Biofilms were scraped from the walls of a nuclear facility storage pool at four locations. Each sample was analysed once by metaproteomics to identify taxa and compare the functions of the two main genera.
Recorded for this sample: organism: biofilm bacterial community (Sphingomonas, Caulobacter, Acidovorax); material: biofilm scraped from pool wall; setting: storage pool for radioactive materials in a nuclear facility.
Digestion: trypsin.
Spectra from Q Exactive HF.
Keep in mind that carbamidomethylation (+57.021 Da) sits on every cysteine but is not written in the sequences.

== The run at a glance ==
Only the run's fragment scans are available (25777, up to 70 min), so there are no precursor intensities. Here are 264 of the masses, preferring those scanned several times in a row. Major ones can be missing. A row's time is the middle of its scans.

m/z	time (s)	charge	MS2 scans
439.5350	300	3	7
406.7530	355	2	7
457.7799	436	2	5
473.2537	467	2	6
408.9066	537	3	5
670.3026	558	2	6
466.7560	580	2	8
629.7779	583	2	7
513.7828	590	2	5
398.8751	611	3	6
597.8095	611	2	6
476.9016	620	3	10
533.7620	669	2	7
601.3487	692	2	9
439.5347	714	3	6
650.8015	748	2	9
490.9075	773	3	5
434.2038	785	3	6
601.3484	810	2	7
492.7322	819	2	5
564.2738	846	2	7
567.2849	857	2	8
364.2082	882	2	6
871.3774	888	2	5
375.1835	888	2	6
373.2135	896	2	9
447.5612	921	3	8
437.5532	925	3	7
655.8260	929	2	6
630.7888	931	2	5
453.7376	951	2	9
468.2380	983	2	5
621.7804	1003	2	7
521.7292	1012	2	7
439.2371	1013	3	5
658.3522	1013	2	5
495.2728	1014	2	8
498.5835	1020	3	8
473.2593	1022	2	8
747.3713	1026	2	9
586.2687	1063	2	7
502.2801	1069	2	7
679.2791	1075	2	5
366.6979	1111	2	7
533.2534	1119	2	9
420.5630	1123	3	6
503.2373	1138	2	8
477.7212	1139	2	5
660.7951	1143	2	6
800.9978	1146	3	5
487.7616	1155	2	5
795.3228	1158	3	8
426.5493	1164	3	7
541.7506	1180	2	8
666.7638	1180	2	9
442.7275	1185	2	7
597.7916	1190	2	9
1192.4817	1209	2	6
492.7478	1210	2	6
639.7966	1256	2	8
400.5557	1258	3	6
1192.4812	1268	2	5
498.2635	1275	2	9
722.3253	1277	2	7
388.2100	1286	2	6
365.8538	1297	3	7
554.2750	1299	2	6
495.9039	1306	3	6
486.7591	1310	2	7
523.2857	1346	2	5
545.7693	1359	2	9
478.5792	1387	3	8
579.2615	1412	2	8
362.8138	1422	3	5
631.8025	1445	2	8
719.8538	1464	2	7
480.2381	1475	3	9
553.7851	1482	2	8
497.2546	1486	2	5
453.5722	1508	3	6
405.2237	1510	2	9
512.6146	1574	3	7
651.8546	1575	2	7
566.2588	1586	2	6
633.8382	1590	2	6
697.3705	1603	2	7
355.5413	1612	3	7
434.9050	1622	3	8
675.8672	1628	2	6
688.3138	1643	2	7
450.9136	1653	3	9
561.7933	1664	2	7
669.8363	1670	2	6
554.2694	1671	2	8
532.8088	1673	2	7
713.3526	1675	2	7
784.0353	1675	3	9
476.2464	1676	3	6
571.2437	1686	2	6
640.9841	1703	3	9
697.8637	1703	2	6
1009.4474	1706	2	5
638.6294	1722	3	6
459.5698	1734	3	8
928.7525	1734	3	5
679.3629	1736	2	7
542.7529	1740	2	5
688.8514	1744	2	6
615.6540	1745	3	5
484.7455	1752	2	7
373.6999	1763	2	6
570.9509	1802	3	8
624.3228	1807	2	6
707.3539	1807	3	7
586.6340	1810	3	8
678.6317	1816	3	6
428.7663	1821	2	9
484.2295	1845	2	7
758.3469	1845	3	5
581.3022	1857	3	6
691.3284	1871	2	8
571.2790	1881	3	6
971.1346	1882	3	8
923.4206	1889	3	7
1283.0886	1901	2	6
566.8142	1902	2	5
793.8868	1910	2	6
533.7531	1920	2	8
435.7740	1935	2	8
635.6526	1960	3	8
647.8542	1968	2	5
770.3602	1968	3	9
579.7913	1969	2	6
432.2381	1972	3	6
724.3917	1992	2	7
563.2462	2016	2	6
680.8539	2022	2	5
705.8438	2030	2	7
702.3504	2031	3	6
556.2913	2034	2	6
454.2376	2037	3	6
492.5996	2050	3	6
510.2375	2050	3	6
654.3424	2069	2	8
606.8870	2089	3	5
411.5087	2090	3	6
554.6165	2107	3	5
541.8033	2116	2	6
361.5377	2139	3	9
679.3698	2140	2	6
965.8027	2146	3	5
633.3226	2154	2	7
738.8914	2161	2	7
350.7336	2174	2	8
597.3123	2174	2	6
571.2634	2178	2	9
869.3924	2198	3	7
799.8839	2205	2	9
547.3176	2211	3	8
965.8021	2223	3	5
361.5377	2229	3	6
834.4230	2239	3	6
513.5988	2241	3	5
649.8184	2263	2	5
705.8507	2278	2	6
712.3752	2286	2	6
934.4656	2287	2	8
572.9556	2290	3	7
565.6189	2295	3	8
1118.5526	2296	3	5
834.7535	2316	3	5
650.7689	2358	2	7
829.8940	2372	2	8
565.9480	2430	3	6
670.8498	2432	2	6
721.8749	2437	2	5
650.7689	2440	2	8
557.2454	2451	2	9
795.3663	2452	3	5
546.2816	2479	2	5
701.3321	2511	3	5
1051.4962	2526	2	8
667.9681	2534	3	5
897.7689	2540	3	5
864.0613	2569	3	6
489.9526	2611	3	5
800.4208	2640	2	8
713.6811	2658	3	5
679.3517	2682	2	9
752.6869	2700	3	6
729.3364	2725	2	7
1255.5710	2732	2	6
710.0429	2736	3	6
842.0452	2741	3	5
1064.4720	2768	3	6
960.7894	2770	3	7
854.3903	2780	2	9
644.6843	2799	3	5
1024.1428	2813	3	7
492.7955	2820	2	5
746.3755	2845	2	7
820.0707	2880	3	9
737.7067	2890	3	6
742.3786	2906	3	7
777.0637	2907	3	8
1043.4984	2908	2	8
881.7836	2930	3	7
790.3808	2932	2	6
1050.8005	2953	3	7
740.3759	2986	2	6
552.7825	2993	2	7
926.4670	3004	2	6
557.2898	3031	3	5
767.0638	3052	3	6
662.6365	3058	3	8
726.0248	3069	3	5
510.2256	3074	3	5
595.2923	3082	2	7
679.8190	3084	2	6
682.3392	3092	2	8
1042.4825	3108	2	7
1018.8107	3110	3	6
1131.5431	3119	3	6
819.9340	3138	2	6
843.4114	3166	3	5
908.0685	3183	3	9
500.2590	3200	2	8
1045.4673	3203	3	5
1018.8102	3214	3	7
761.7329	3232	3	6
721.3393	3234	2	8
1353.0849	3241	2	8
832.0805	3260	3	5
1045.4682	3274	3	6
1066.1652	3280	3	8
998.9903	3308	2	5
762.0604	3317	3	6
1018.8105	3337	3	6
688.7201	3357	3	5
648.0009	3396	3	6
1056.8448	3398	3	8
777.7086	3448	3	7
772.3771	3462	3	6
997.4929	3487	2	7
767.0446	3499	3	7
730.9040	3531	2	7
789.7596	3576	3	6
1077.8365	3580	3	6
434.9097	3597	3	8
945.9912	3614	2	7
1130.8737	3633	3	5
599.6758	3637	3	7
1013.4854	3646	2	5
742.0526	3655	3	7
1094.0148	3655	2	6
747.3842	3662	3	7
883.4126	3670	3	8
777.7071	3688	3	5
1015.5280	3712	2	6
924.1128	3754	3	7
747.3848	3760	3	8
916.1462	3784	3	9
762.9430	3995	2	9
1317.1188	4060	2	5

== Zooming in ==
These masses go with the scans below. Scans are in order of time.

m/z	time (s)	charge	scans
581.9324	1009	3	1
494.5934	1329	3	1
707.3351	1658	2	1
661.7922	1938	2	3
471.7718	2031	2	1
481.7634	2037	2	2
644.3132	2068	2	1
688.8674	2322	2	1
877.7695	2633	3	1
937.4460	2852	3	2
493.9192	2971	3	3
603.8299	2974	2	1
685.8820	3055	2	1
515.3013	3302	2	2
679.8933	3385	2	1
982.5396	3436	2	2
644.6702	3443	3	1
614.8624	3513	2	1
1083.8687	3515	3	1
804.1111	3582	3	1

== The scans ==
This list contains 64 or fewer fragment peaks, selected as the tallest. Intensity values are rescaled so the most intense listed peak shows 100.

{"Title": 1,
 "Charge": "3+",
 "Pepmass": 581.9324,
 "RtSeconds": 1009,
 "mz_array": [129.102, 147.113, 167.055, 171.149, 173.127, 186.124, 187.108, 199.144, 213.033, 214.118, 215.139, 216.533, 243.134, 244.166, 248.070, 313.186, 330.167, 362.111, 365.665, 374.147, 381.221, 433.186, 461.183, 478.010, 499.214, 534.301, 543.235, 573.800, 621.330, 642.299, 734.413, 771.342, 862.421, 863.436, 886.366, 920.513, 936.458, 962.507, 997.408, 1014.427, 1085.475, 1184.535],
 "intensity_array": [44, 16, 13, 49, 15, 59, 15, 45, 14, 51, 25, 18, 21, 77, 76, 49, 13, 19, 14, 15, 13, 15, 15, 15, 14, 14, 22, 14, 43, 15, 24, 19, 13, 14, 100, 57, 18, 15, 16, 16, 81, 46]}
Assigned peaks: y1 at 147.113; y2 at 244.166; y3 at 381.221; y6 at 771.342; y7 at 886.366; y8 at 1014.427; y9 at 1085.475; y9 2+ at 543.235; y10 at 1184.535; y11 2+ at 642.299; b2 at 248.070; b3 at 362.111; b4 at 461.183; y1-H2O at 129.102; y8-NH3 at 997.408; y8-NH3 2+ at 499.214; a4 at 433.186; internal VV-CO at 171.149; internal NV-CO at 186.124; internal VV at 199.144; internal NV at 214.118; internal NVV at 313.186; internal CNV at 374.147
ID: SCNVVVAQDCTEHPK 99%

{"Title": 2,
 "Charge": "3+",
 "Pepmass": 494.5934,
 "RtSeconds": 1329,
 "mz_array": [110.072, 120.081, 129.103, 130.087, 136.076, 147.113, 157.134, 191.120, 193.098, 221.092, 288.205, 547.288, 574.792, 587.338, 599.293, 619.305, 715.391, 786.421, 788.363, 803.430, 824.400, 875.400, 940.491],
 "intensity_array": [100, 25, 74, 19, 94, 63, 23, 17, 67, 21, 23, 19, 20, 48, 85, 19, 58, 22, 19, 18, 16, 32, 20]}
Assigned peaks: y1 at 147.113; y5 at 587.338; y7 at 715.391; y8 at 786.421; y10 at 940.491; y12 2+ at 574.792; b2 at 221.092; b6 at 599.293; b9 at 824.400; y1-H2O at 129.103; y1-NH3 at 130.087; a2 at 193.098; H immonium at 110.072; F immonium at 120.081; Y immonium at 136.076
ID: GYIHAGPAGAGHFVK 99%

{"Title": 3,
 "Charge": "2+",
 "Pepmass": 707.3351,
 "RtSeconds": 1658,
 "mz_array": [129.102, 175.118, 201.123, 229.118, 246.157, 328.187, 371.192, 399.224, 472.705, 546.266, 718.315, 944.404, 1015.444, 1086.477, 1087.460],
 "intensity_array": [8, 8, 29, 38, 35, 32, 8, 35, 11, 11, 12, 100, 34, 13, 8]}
Assigned peaks: y1 at 175.118; y2 at 246.157; y5 at 546.266; y7 at 718.315; y9 at 944.404; y9 2+ at 472.705; y10 at 1015.444; y11 at 1086.477; b2 at 229.118; b3 at 328.187; b4 at 399.224; a2 at 201.123
ID: DIVAAPEGDGQDAR 99%

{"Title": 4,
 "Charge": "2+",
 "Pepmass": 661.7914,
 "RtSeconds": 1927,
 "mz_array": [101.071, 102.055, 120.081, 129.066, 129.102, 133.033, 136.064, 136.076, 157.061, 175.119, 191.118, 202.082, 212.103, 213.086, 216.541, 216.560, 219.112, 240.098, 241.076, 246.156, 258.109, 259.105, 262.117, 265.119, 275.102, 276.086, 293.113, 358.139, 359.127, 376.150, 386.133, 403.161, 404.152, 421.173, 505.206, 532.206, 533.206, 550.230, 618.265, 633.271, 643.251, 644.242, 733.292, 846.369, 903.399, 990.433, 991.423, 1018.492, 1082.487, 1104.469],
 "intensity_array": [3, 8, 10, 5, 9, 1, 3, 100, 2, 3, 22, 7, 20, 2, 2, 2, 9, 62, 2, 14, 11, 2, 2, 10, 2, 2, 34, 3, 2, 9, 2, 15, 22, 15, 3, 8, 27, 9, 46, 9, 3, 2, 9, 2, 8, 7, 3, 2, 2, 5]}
Assigned peaks: y1 at 175.119; y2 at 246.156; y5 at 618.265; y6 at 733.292; y7 at 846.369; y8 at 903.399; y9 at 990.433; y10 at 1104.469; b2 at 219.112; b4-NH3 at 403.161; a2 at 191.118; internal NSG at 259.105; F immonium at 120.081
ID: AFNSGLDPCDAR 99%

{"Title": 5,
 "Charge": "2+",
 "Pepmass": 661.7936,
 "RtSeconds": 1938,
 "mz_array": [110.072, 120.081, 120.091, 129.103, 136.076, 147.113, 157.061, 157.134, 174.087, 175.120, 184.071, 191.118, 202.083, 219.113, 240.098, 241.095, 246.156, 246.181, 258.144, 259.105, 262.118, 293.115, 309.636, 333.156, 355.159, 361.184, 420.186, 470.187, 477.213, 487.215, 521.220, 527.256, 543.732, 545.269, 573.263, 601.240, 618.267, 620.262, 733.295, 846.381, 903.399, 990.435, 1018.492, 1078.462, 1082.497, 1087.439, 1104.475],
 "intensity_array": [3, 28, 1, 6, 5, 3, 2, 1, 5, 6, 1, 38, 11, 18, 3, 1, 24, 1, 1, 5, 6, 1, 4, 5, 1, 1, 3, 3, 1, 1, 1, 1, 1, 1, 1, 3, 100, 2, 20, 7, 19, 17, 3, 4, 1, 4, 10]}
Same precursor as scan 4 and at about the same time. Recurring here: that scan's y1, y2, y5, y6, y7, y8, y9 and y10.
Assigned peaks: y1 at 175.120; y2 at 246.156; y3 at 361.184; y4 at 521.220; y5 at 618.267; y6 at 733.295; y7 at 846.381; y8 at 903.399; y9 at 990.435; y10 at 1104.475; b2 at 219.113; b3 at 333.156; b4 at 420.186; b5 at 477.213; y5-NH3 at 601.240; y10-H2O 2+ at 543.732; b6-NH3 at 573.263; a2 at 191.118; internal NS-CO at 174.087; internal NS-H2O at 184.071; internal NS at 202.083; internal NSG-H2O at 241.095; internal SGL at 258.144; internal NSG at 259.105; internal FN at 262.118; F immonium at 120.081
ID: AFNSGLDPCDAR 99%

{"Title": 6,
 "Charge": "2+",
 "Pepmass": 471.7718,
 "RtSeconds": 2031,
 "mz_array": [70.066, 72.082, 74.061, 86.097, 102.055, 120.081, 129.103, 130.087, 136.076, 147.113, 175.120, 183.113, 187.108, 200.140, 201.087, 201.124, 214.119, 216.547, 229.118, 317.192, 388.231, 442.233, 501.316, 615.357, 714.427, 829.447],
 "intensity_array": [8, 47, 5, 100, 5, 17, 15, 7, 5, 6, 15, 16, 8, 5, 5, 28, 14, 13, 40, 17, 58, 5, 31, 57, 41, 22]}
Assigned peaks: y1 at 175.120; y3 at 317.192; y4 at 388.231; y5 at 501.316; y6 at 615.357; y7 at 714.427; y8 at 829.447; b2 at 229.118; b4 at 442.233; a2 at 201.124; internal VN at 214.119; V immonium at 72.082; L/I immonium at 86.097
ID: IDVNIAAAR 99%

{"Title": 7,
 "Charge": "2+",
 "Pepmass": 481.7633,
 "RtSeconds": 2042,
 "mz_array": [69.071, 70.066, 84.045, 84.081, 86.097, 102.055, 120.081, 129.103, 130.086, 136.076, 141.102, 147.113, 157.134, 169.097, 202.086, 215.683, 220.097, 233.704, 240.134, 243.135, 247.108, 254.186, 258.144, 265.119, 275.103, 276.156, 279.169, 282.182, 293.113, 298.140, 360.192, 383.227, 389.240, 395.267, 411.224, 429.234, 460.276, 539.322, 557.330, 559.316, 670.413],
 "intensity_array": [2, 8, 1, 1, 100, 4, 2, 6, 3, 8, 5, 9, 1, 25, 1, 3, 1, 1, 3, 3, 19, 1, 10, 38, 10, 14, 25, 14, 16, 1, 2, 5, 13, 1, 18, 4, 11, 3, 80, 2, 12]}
Assigned peaks: y1 at 147.113; y2 at 276.156; y3 at 389.240; y4 at 460.276; y5 at 557.330; y5 2+ at 279.169; y6 at 670.413; b2 at 293.113; y1-H2O at 129.103; y1-NH3 at 130.086; y2-H2O at 258.144; y5-H2O at 539.322; b2-H2O at 275.103; a1 at 102.055; a2 at 265.119; internal PA-CO at 141.102; internal PA at 169.097; internal IE at 243.135; internal IPA at 282.182; internal IPAI at 395.267; internal PAIE at 411.224; P immonium at 70.066; E-H2O immonium at 84.045; K-NH3 immonium at 84.081; L/I immonium at 86.097; Y immonium at 136.076
ID: EYIPAIEK 99%

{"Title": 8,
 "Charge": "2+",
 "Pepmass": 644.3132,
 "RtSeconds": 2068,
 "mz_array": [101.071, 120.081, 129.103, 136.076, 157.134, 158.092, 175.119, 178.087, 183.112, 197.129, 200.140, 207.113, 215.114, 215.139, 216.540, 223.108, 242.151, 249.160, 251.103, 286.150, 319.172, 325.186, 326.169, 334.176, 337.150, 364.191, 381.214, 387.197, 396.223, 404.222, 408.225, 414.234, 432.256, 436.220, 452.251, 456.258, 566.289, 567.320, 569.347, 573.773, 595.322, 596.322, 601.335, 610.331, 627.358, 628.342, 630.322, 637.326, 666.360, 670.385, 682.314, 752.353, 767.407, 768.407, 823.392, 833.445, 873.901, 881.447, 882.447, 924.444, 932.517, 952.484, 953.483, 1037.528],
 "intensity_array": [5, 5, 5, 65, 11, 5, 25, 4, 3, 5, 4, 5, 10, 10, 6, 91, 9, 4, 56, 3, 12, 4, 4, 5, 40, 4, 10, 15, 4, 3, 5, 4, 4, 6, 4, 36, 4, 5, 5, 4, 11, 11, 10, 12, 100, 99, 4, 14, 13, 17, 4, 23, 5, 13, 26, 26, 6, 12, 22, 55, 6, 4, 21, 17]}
Assigned peaks: y3 at 381.214; y4 at 452.251; y5 at 566.289; y6 at 637.326; y6 2+ at 319.172; y7 at 752.353; y8 at 823.392; y9 at 924.444; y10 at 1037.528; b2 at 251.103; b3 at 364.191; y1-H2O at 129.103; a2 at 223.108; F immonium at 120.081; Y immonium at 136.076
ID: SYITADANASFK 99%
Likely interfering peptide: LGYANTAYISGR, 2+, precursor 643.33. Ions: y1 at 175.119; b3 at 334.176; y4 at 432.256; y5 at 595.322; y6 at 666.360; y7 at 767.407; y8 at 881.447; y9 at 952.484

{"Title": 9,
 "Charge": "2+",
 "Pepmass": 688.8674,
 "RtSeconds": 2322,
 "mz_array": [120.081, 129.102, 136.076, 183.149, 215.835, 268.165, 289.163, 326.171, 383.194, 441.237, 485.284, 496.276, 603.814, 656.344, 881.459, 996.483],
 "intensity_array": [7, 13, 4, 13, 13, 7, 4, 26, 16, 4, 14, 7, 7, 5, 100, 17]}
Assigned peaks: y3 at 289.163; y5 at 485.284; y7 at 656.344; y9 at 881.459; y9 2+ at 441.237; y10 at 996.483; y12 2+ at 603.814; b3 at 268.165; b5 at 496.276; internal PLD at 326.171; internal GPLD at 383.194
ID: LGPLDPQGNPVGGR 99%

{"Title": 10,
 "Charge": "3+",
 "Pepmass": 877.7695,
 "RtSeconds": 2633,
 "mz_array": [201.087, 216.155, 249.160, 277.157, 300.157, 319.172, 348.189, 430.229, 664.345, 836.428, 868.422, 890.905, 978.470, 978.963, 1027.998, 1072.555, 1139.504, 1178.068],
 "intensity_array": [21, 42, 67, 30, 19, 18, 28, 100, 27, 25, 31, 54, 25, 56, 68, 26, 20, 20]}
Assigned peaks: y4 at 430.229; y6 at 664.345; y8 at 836.428; y10 at 1072.555; y17 2+ at 868.422; y19 2+ at 978.470; y20 2+ at 1027.998; b2 at 277.157; b3 at 348.189; a2 at 249.160; internal AE at 201.087; internal AEV at 300.157
ID: IYAEVVGYGLSGDAYHVTAPHPEGK at M+1 90%

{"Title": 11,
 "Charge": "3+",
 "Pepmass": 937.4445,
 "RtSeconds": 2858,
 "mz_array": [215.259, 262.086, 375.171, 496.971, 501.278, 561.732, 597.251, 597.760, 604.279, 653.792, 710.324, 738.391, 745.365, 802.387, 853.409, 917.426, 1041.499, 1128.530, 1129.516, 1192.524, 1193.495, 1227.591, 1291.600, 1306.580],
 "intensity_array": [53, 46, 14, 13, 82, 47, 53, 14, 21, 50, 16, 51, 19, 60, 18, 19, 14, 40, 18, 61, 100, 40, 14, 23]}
Assigned peaks: nothing assigned
ID: none found

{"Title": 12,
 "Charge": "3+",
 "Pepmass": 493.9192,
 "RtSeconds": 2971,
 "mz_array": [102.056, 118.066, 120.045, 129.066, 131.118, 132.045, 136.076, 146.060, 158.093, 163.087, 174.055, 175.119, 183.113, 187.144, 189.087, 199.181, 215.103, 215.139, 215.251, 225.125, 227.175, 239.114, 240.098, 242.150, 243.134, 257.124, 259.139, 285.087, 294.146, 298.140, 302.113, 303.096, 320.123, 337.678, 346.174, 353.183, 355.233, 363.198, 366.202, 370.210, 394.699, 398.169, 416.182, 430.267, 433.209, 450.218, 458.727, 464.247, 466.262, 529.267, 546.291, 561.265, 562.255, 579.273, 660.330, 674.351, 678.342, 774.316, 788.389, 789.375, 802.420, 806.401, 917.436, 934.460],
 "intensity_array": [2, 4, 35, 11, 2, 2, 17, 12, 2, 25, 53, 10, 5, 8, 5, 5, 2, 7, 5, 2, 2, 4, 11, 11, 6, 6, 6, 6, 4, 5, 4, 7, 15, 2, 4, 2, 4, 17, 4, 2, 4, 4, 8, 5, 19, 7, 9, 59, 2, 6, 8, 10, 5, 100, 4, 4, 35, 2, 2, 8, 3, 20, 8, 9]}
Assigned peaks: nothing assigned
ID: no reliable match

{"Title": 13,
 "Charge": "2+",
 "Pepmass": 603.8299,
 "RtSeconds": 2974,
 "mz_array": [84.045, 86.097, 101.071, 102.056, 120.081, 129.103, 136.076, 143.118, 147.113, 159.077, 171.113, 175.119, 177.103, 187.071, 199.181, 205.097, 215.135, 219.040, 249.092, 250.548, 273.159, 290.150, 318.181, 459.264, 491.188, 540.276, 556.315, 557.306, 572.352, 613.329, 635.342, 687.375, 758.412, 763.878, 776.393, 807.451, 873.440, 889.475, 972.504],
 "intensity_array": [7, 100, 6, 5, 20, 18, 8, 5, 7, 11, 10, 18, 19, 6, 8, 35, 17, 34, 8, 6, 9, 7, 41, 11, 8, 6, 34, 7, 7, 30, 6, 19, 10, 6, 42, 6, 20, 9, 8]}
Assigned peaks: y1 at 147.113; y6 at 556.315; y7 at 613.329; y8 at 776.393; y9 at 889.475; b2 at 205.097; b3 at 318.181; y1-H2O at 129.103; a2 at 177.103; internal GT at 159.077; L/I immonium at 86.097; F immonium at 120.081; Y immonium at 136.076
ID: GFLLYGPPGTGK 99%

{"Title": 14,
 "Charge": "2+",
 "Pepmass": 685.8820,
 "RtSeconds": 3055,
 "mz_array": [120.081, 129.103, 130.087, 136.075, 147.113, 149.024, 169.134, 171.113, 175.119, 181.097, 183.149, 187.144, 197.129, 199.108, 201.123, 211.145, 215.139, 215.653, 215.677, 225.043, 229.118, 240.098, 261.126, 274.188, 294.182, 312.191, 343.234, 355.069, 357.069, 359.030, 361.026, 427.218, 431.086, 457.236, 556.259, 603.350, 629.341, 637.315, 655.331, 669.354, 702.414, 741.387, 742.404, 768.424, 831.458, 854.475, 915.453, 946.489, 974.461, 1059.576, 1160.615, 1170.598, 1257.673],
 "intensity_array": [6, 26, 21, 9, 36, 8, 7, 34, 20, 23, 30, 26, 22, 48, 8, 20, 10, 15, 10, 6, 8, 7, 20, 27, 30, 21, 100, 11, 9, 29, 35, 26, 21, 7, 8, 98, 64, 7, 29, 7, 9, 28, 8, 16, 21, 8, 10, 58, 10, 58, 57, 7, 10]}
Assigned peaks: y1 at 147.113; y3 at 343.234; y5 at 603.350; y6 at 702.414; y7 at 831.458; y8 at 946.489; y9 at 1059.576; y10 at 1160.615; y11 at 1257.673; y11 2+ at 629.341; b2 at 211.145; b3 at 312.191; b6 at 669.354; b7 at 768.424; y1-H2O at 129.103; y1-NH3 at 130.087; b3-H2O at 294.182; a2 at 183.149; internal VP-CO at 169.134; internal PT-CO at 171.113; internal PT-H2O at 181.097; internal TL-CO at 187.144; internal VP at 197.129; internal PT at 199.108; internal LD-CO at 201.123; internal TL at 215.139; internal LD at 229.118; internal PY at 261.126; internal PTLD at 427.218; internal PTLDE at 556.259; internal PTLDEV at 655.331; Y immonium at 136.075
ID: IPTLDEVPYPVK 99%

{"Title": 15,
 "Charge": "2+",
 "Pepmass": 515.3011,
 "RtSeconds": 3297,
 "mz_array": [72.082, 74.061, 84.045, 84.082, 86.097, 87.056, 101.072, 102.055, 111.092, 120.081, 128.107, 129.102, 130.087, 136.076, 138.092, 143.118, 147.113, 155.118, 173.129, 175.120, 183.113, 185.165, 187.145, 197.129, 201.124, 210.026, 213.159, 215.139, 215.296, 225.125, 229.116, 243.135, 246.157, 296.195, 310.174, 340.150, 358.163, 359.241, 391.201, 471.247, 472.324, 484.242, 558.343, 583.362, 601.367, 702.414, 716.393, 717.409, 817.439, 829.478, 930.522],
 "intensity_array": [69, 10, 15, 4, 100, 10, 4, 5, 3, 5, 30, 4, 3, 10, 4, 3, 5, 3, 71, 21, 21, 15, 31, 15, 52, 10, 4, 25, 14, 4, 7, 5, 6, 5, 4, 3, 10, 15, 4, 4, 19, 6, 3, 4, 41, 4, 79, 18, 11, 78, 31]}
Assigned peaks: y1 at 175.120; y2 at 246.157; y3 at 359.241; y4 at 472.324; y5 at 601.367; y6 at 716.393; y7 at 829.478; y8 at 930.522; b2 at 201.124; y5-H2O at 583.362; b2-H2O at 183.113; b3-H2O at 296.195; a2 at 173.129; internal TL-CO at 187.145; internal TL-H2O at 197.129; internal TL at 215.139; internal EL-H2O at 225.125; internal LD at 229.116; internal EL at 243.135; internal LDE-H2O at 340.150; internal LDE at 358.163; internal LDEL at 471.247; V immonium at 72.082; T immonium at 74.061; E-H2O immonium at 84.045; L/I immonium at 86.097; E immonium at 102.055
ID: VTLDELLAR 99%

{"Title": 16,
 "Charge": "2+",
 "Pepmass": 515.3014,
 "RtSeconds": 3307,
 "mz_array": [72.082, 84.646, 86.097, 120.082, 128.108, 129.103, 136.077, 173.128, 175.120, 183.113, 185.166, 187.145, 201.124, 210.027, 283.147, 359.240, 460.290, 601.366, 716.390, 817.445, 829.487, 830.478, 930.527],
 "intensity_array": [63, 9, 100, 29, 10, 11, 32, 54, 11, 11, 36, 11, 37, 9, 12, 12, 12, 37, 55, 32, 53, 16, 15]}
The same precursor as scan 15 and at about the same time. Shared peaks include that scan's b2, y1, y3, y5, y6, y7 and y8.
Assigned peaks: y1 at 175.120; y3 at 359.240; y5 at 601.366; y6 at 716.390; y7 at 829.487; y8 at 930.527; b2 at 201.124; b2-H2O at 183.113; a2 at 173.128; V immonium at 72.082; L/I immonium at 86.097
ID: VTLDELLAR 99%

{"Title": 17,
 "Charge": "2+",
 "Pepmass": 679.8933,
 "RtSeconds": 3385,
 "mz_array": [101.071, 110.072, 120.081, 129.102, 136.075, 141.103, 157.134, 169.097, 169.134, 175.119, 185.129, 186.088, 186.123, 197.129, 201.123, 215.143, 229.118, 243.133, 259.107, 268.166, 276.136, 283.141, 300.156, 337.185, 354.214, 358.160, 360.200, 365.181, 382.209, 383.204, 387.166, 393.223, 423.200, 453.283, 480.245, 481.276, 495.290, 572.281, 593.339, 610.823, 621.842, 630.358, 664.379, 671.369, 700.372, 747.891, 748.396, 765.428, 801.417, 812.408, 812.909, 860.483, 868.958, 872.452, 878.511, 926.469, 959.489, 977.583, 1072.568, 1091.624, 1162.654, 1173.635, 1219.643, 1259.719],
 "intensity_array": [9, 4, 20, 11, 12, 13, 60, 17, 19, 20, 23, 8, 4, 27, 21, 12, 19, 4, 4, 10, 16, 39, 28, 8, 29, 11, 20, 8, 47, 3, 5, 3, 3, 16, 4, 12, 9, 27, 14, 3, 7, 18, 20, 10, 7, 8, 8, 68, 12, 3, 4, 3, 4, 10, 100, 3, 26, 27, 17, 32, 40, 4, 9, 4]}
Assigned peaks: y1 at 175.119; y3 at 393.223; y5 at 593.339; y6 at 664.379; y7 at 765.428; y8 at 878.511; y9 at 977.583; y10 at 1091.624; y11 at 1162.654; y12 at 1259.719; y12 2+ at 630.358; b2 at 197.129; b3 at 268.166; b4 at 382.209; b5 at 481.276; y7-NH3 at 748.396; y12-NH3 2+ at 621.842; b4-NH3 at 365.181; a2 at 169.134; a4 at 354.214; a5 at 453.283; internal PA-CO at 141.103; internal PA at 169.097; internal AN at 186.088; internal SL at 201.123; internal PAN at 283.141; internal PANVL at 495.290; F immonium at 120.081
ID: VPANVLTASLFAR 99%

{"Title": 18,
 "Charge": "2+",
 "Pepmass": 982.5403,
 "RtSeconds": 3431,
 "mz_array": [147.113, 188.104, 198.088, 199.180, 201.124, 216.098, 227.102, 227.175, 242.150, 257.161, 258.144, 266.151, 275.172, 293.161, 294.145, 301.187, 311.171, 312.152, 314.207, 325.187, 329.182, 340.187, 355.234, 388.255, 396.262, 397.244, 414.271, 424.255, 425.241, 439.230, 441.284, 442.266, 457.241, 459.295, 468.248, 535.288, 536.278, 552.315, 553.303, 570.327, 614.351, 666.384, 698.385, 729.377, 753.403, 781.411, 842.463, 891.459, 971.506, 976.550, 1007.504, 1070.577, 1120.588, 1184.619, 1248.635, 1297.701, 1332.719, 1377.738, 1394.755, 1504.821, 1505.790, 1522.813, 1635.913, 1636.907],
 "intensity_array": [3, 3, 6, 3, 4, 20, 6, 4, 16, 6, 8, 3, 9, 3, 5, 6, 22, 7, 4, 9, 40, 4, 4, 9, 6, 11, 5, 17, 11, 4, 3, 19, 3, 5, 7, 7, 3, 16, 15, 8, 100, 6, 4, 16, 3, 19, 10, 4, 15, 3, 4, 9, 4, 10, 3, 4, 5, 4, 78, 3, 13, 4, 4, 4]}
Assigned peaks: nothing assigned
ID: not identified

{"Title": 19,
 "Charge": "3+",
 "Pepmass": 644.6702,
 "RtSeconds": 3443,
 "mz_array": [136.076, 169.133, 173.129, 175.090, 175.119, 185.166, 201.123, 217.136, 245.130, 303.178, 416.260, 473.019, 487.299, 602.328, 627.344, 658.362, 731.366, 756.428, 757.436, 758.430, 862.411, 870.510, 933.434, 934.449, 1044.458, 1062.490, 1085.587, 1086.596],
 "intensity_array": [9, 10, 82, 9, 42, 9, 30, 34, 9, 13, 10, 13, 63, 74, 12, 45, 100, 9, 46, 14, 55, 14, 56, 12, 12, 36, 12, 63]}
Assigned peaks: y1 at 175.119; y2 at 303.178; y3 at 416.260; y4 at 487.299; y5 at 602.328; y6 at 731.366; y7 at 862.411; y8 at 933.434; y9 at 1062.490; b2 at 245.130; b6 at 658.362; b7 at 757.436; b8 at 870.510; a2 at 217.136
ID: MIDKGIVIEAMEDAIQR 99%

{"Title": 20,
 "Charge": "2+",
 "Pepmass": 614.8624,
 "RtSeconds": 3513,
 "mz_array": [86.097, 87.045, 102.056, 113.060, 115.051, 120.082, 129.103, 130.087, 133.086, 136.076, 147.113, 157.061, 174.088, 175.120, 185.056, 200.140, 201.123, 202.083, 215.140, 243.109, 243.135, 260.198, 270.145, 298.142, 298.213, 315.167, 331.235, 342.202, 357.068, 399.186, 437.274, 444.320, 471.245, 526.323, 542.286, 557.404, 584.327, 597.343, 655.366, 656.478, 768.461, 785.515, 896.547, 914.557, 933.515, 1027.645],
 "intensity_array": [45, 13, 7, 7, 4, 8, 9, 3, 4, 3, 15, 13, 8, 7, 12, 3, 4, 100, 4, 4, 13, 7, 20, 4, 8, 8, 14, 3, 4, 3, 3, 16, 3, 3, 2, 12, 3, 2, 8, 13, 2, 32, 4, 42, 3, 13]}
Assigned peaks: y1 at 147.113; y2 at 260.198; y3 at 331.235; y4 at 444.320; y5 at 557.404; y6 at 656.478; y7 at 785.515; y8 at 914.557; y9 at 1027.645; b2 at 202.083; b3 at 315.167; y1-H2O at 129.103; y1-NH3 at 130.087; y8-H2O at 896.547; b2-NH3 at 185.056; b3-NH3 at 298.142; a2 at 174.088; internal IE-CO at 215.140; internal IE at 243.135; internal LLA at 298.213; internal EVL at 342.202; internal IEEV at 471.245; L/I immonium at 86.097; E immonium at 102.056
ID: SNIEEVLLALK 99%

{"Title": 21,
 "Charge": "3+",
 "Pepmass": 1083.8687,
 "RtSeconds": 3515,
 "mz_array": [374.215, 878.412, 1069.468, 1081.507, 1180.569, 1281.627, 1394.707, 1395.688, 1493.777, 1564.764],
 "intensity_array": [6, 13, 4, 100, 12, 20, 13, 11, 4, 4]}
Assigned peaks: y3 at 374.215; y9 at 1081.507; y10 at 1180.569; y11 at 1281.627; y12 at 1394.707; y13 at 1493.777; b16 2+ at 878.412
ID: M[Oxidation]KETAESYLGETVTQAVITVPAYFNDAQR at M+1 90%

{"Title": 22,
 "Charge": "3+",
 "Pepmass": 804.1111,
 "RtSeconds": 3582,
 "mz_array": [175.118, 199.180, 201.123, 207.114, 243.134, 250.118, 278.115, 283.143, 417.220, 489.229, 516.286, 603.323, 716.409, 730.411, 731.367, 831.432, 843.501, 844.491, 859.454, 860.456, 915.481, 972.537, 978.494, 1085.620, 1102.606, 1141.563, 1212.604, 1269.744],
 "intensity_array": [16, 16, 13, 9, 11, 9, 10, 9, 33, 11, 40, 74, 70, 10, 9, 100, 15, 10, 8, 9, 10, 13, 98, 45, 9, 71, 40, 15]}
Assigned peaks: y1 at 175.118; y3 at 417.220; y4 at 516.286; y5 at 603.323; y6 at 716.409; y7 at 831.432; y8 at 978.494; y9 at 1141.563; y10 at 1212.604; b7 at 843.501; b9 at 1085.620; b11 at 1269.744; a2 at 199.180; internal LS at 201.123; internal IE at 243.134
ID: LIKPYLDIELAYFDLSVQNR 90%

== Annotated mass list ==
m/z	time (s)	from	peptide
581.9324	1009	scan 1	SCNVVVAQDCTEHPK
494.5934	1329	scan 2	GYIHAGPAGAGHFVK
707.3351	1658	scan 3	DIVAAPEGDGQDAR
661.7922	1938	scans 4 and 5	AFNSGLDPCDAR
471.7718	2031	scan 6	IDVNIAAAR
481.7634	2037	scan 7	EYIPAIEK
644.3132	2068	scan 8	SYITADANASFK
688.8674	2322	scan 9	LGPLDPQGNPVGGR
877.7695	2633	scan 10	IYAEVVGYGLSGDAYHVTAPHPEGK at M+1
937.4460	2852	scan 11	no label
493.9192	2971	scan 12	no label
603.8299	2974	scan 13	GFLLYGPPGTGK
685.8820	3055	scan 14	IPTLDEVPYPVK
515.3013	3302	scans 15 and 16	VTLDELLAR
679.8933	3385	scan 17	VPANVLTASLFAR
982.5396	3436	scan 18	no label
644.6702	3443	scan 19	MIDKGIVIEAMEDAIQR
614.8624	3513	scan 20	SNIEEVLLALK
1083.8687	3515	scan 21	M[Oxidation]KETAESYLGETVTQAVITVPAYFNDAQR at M+1
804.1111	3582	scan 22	LIKPYLDIELAYFDLSVQNR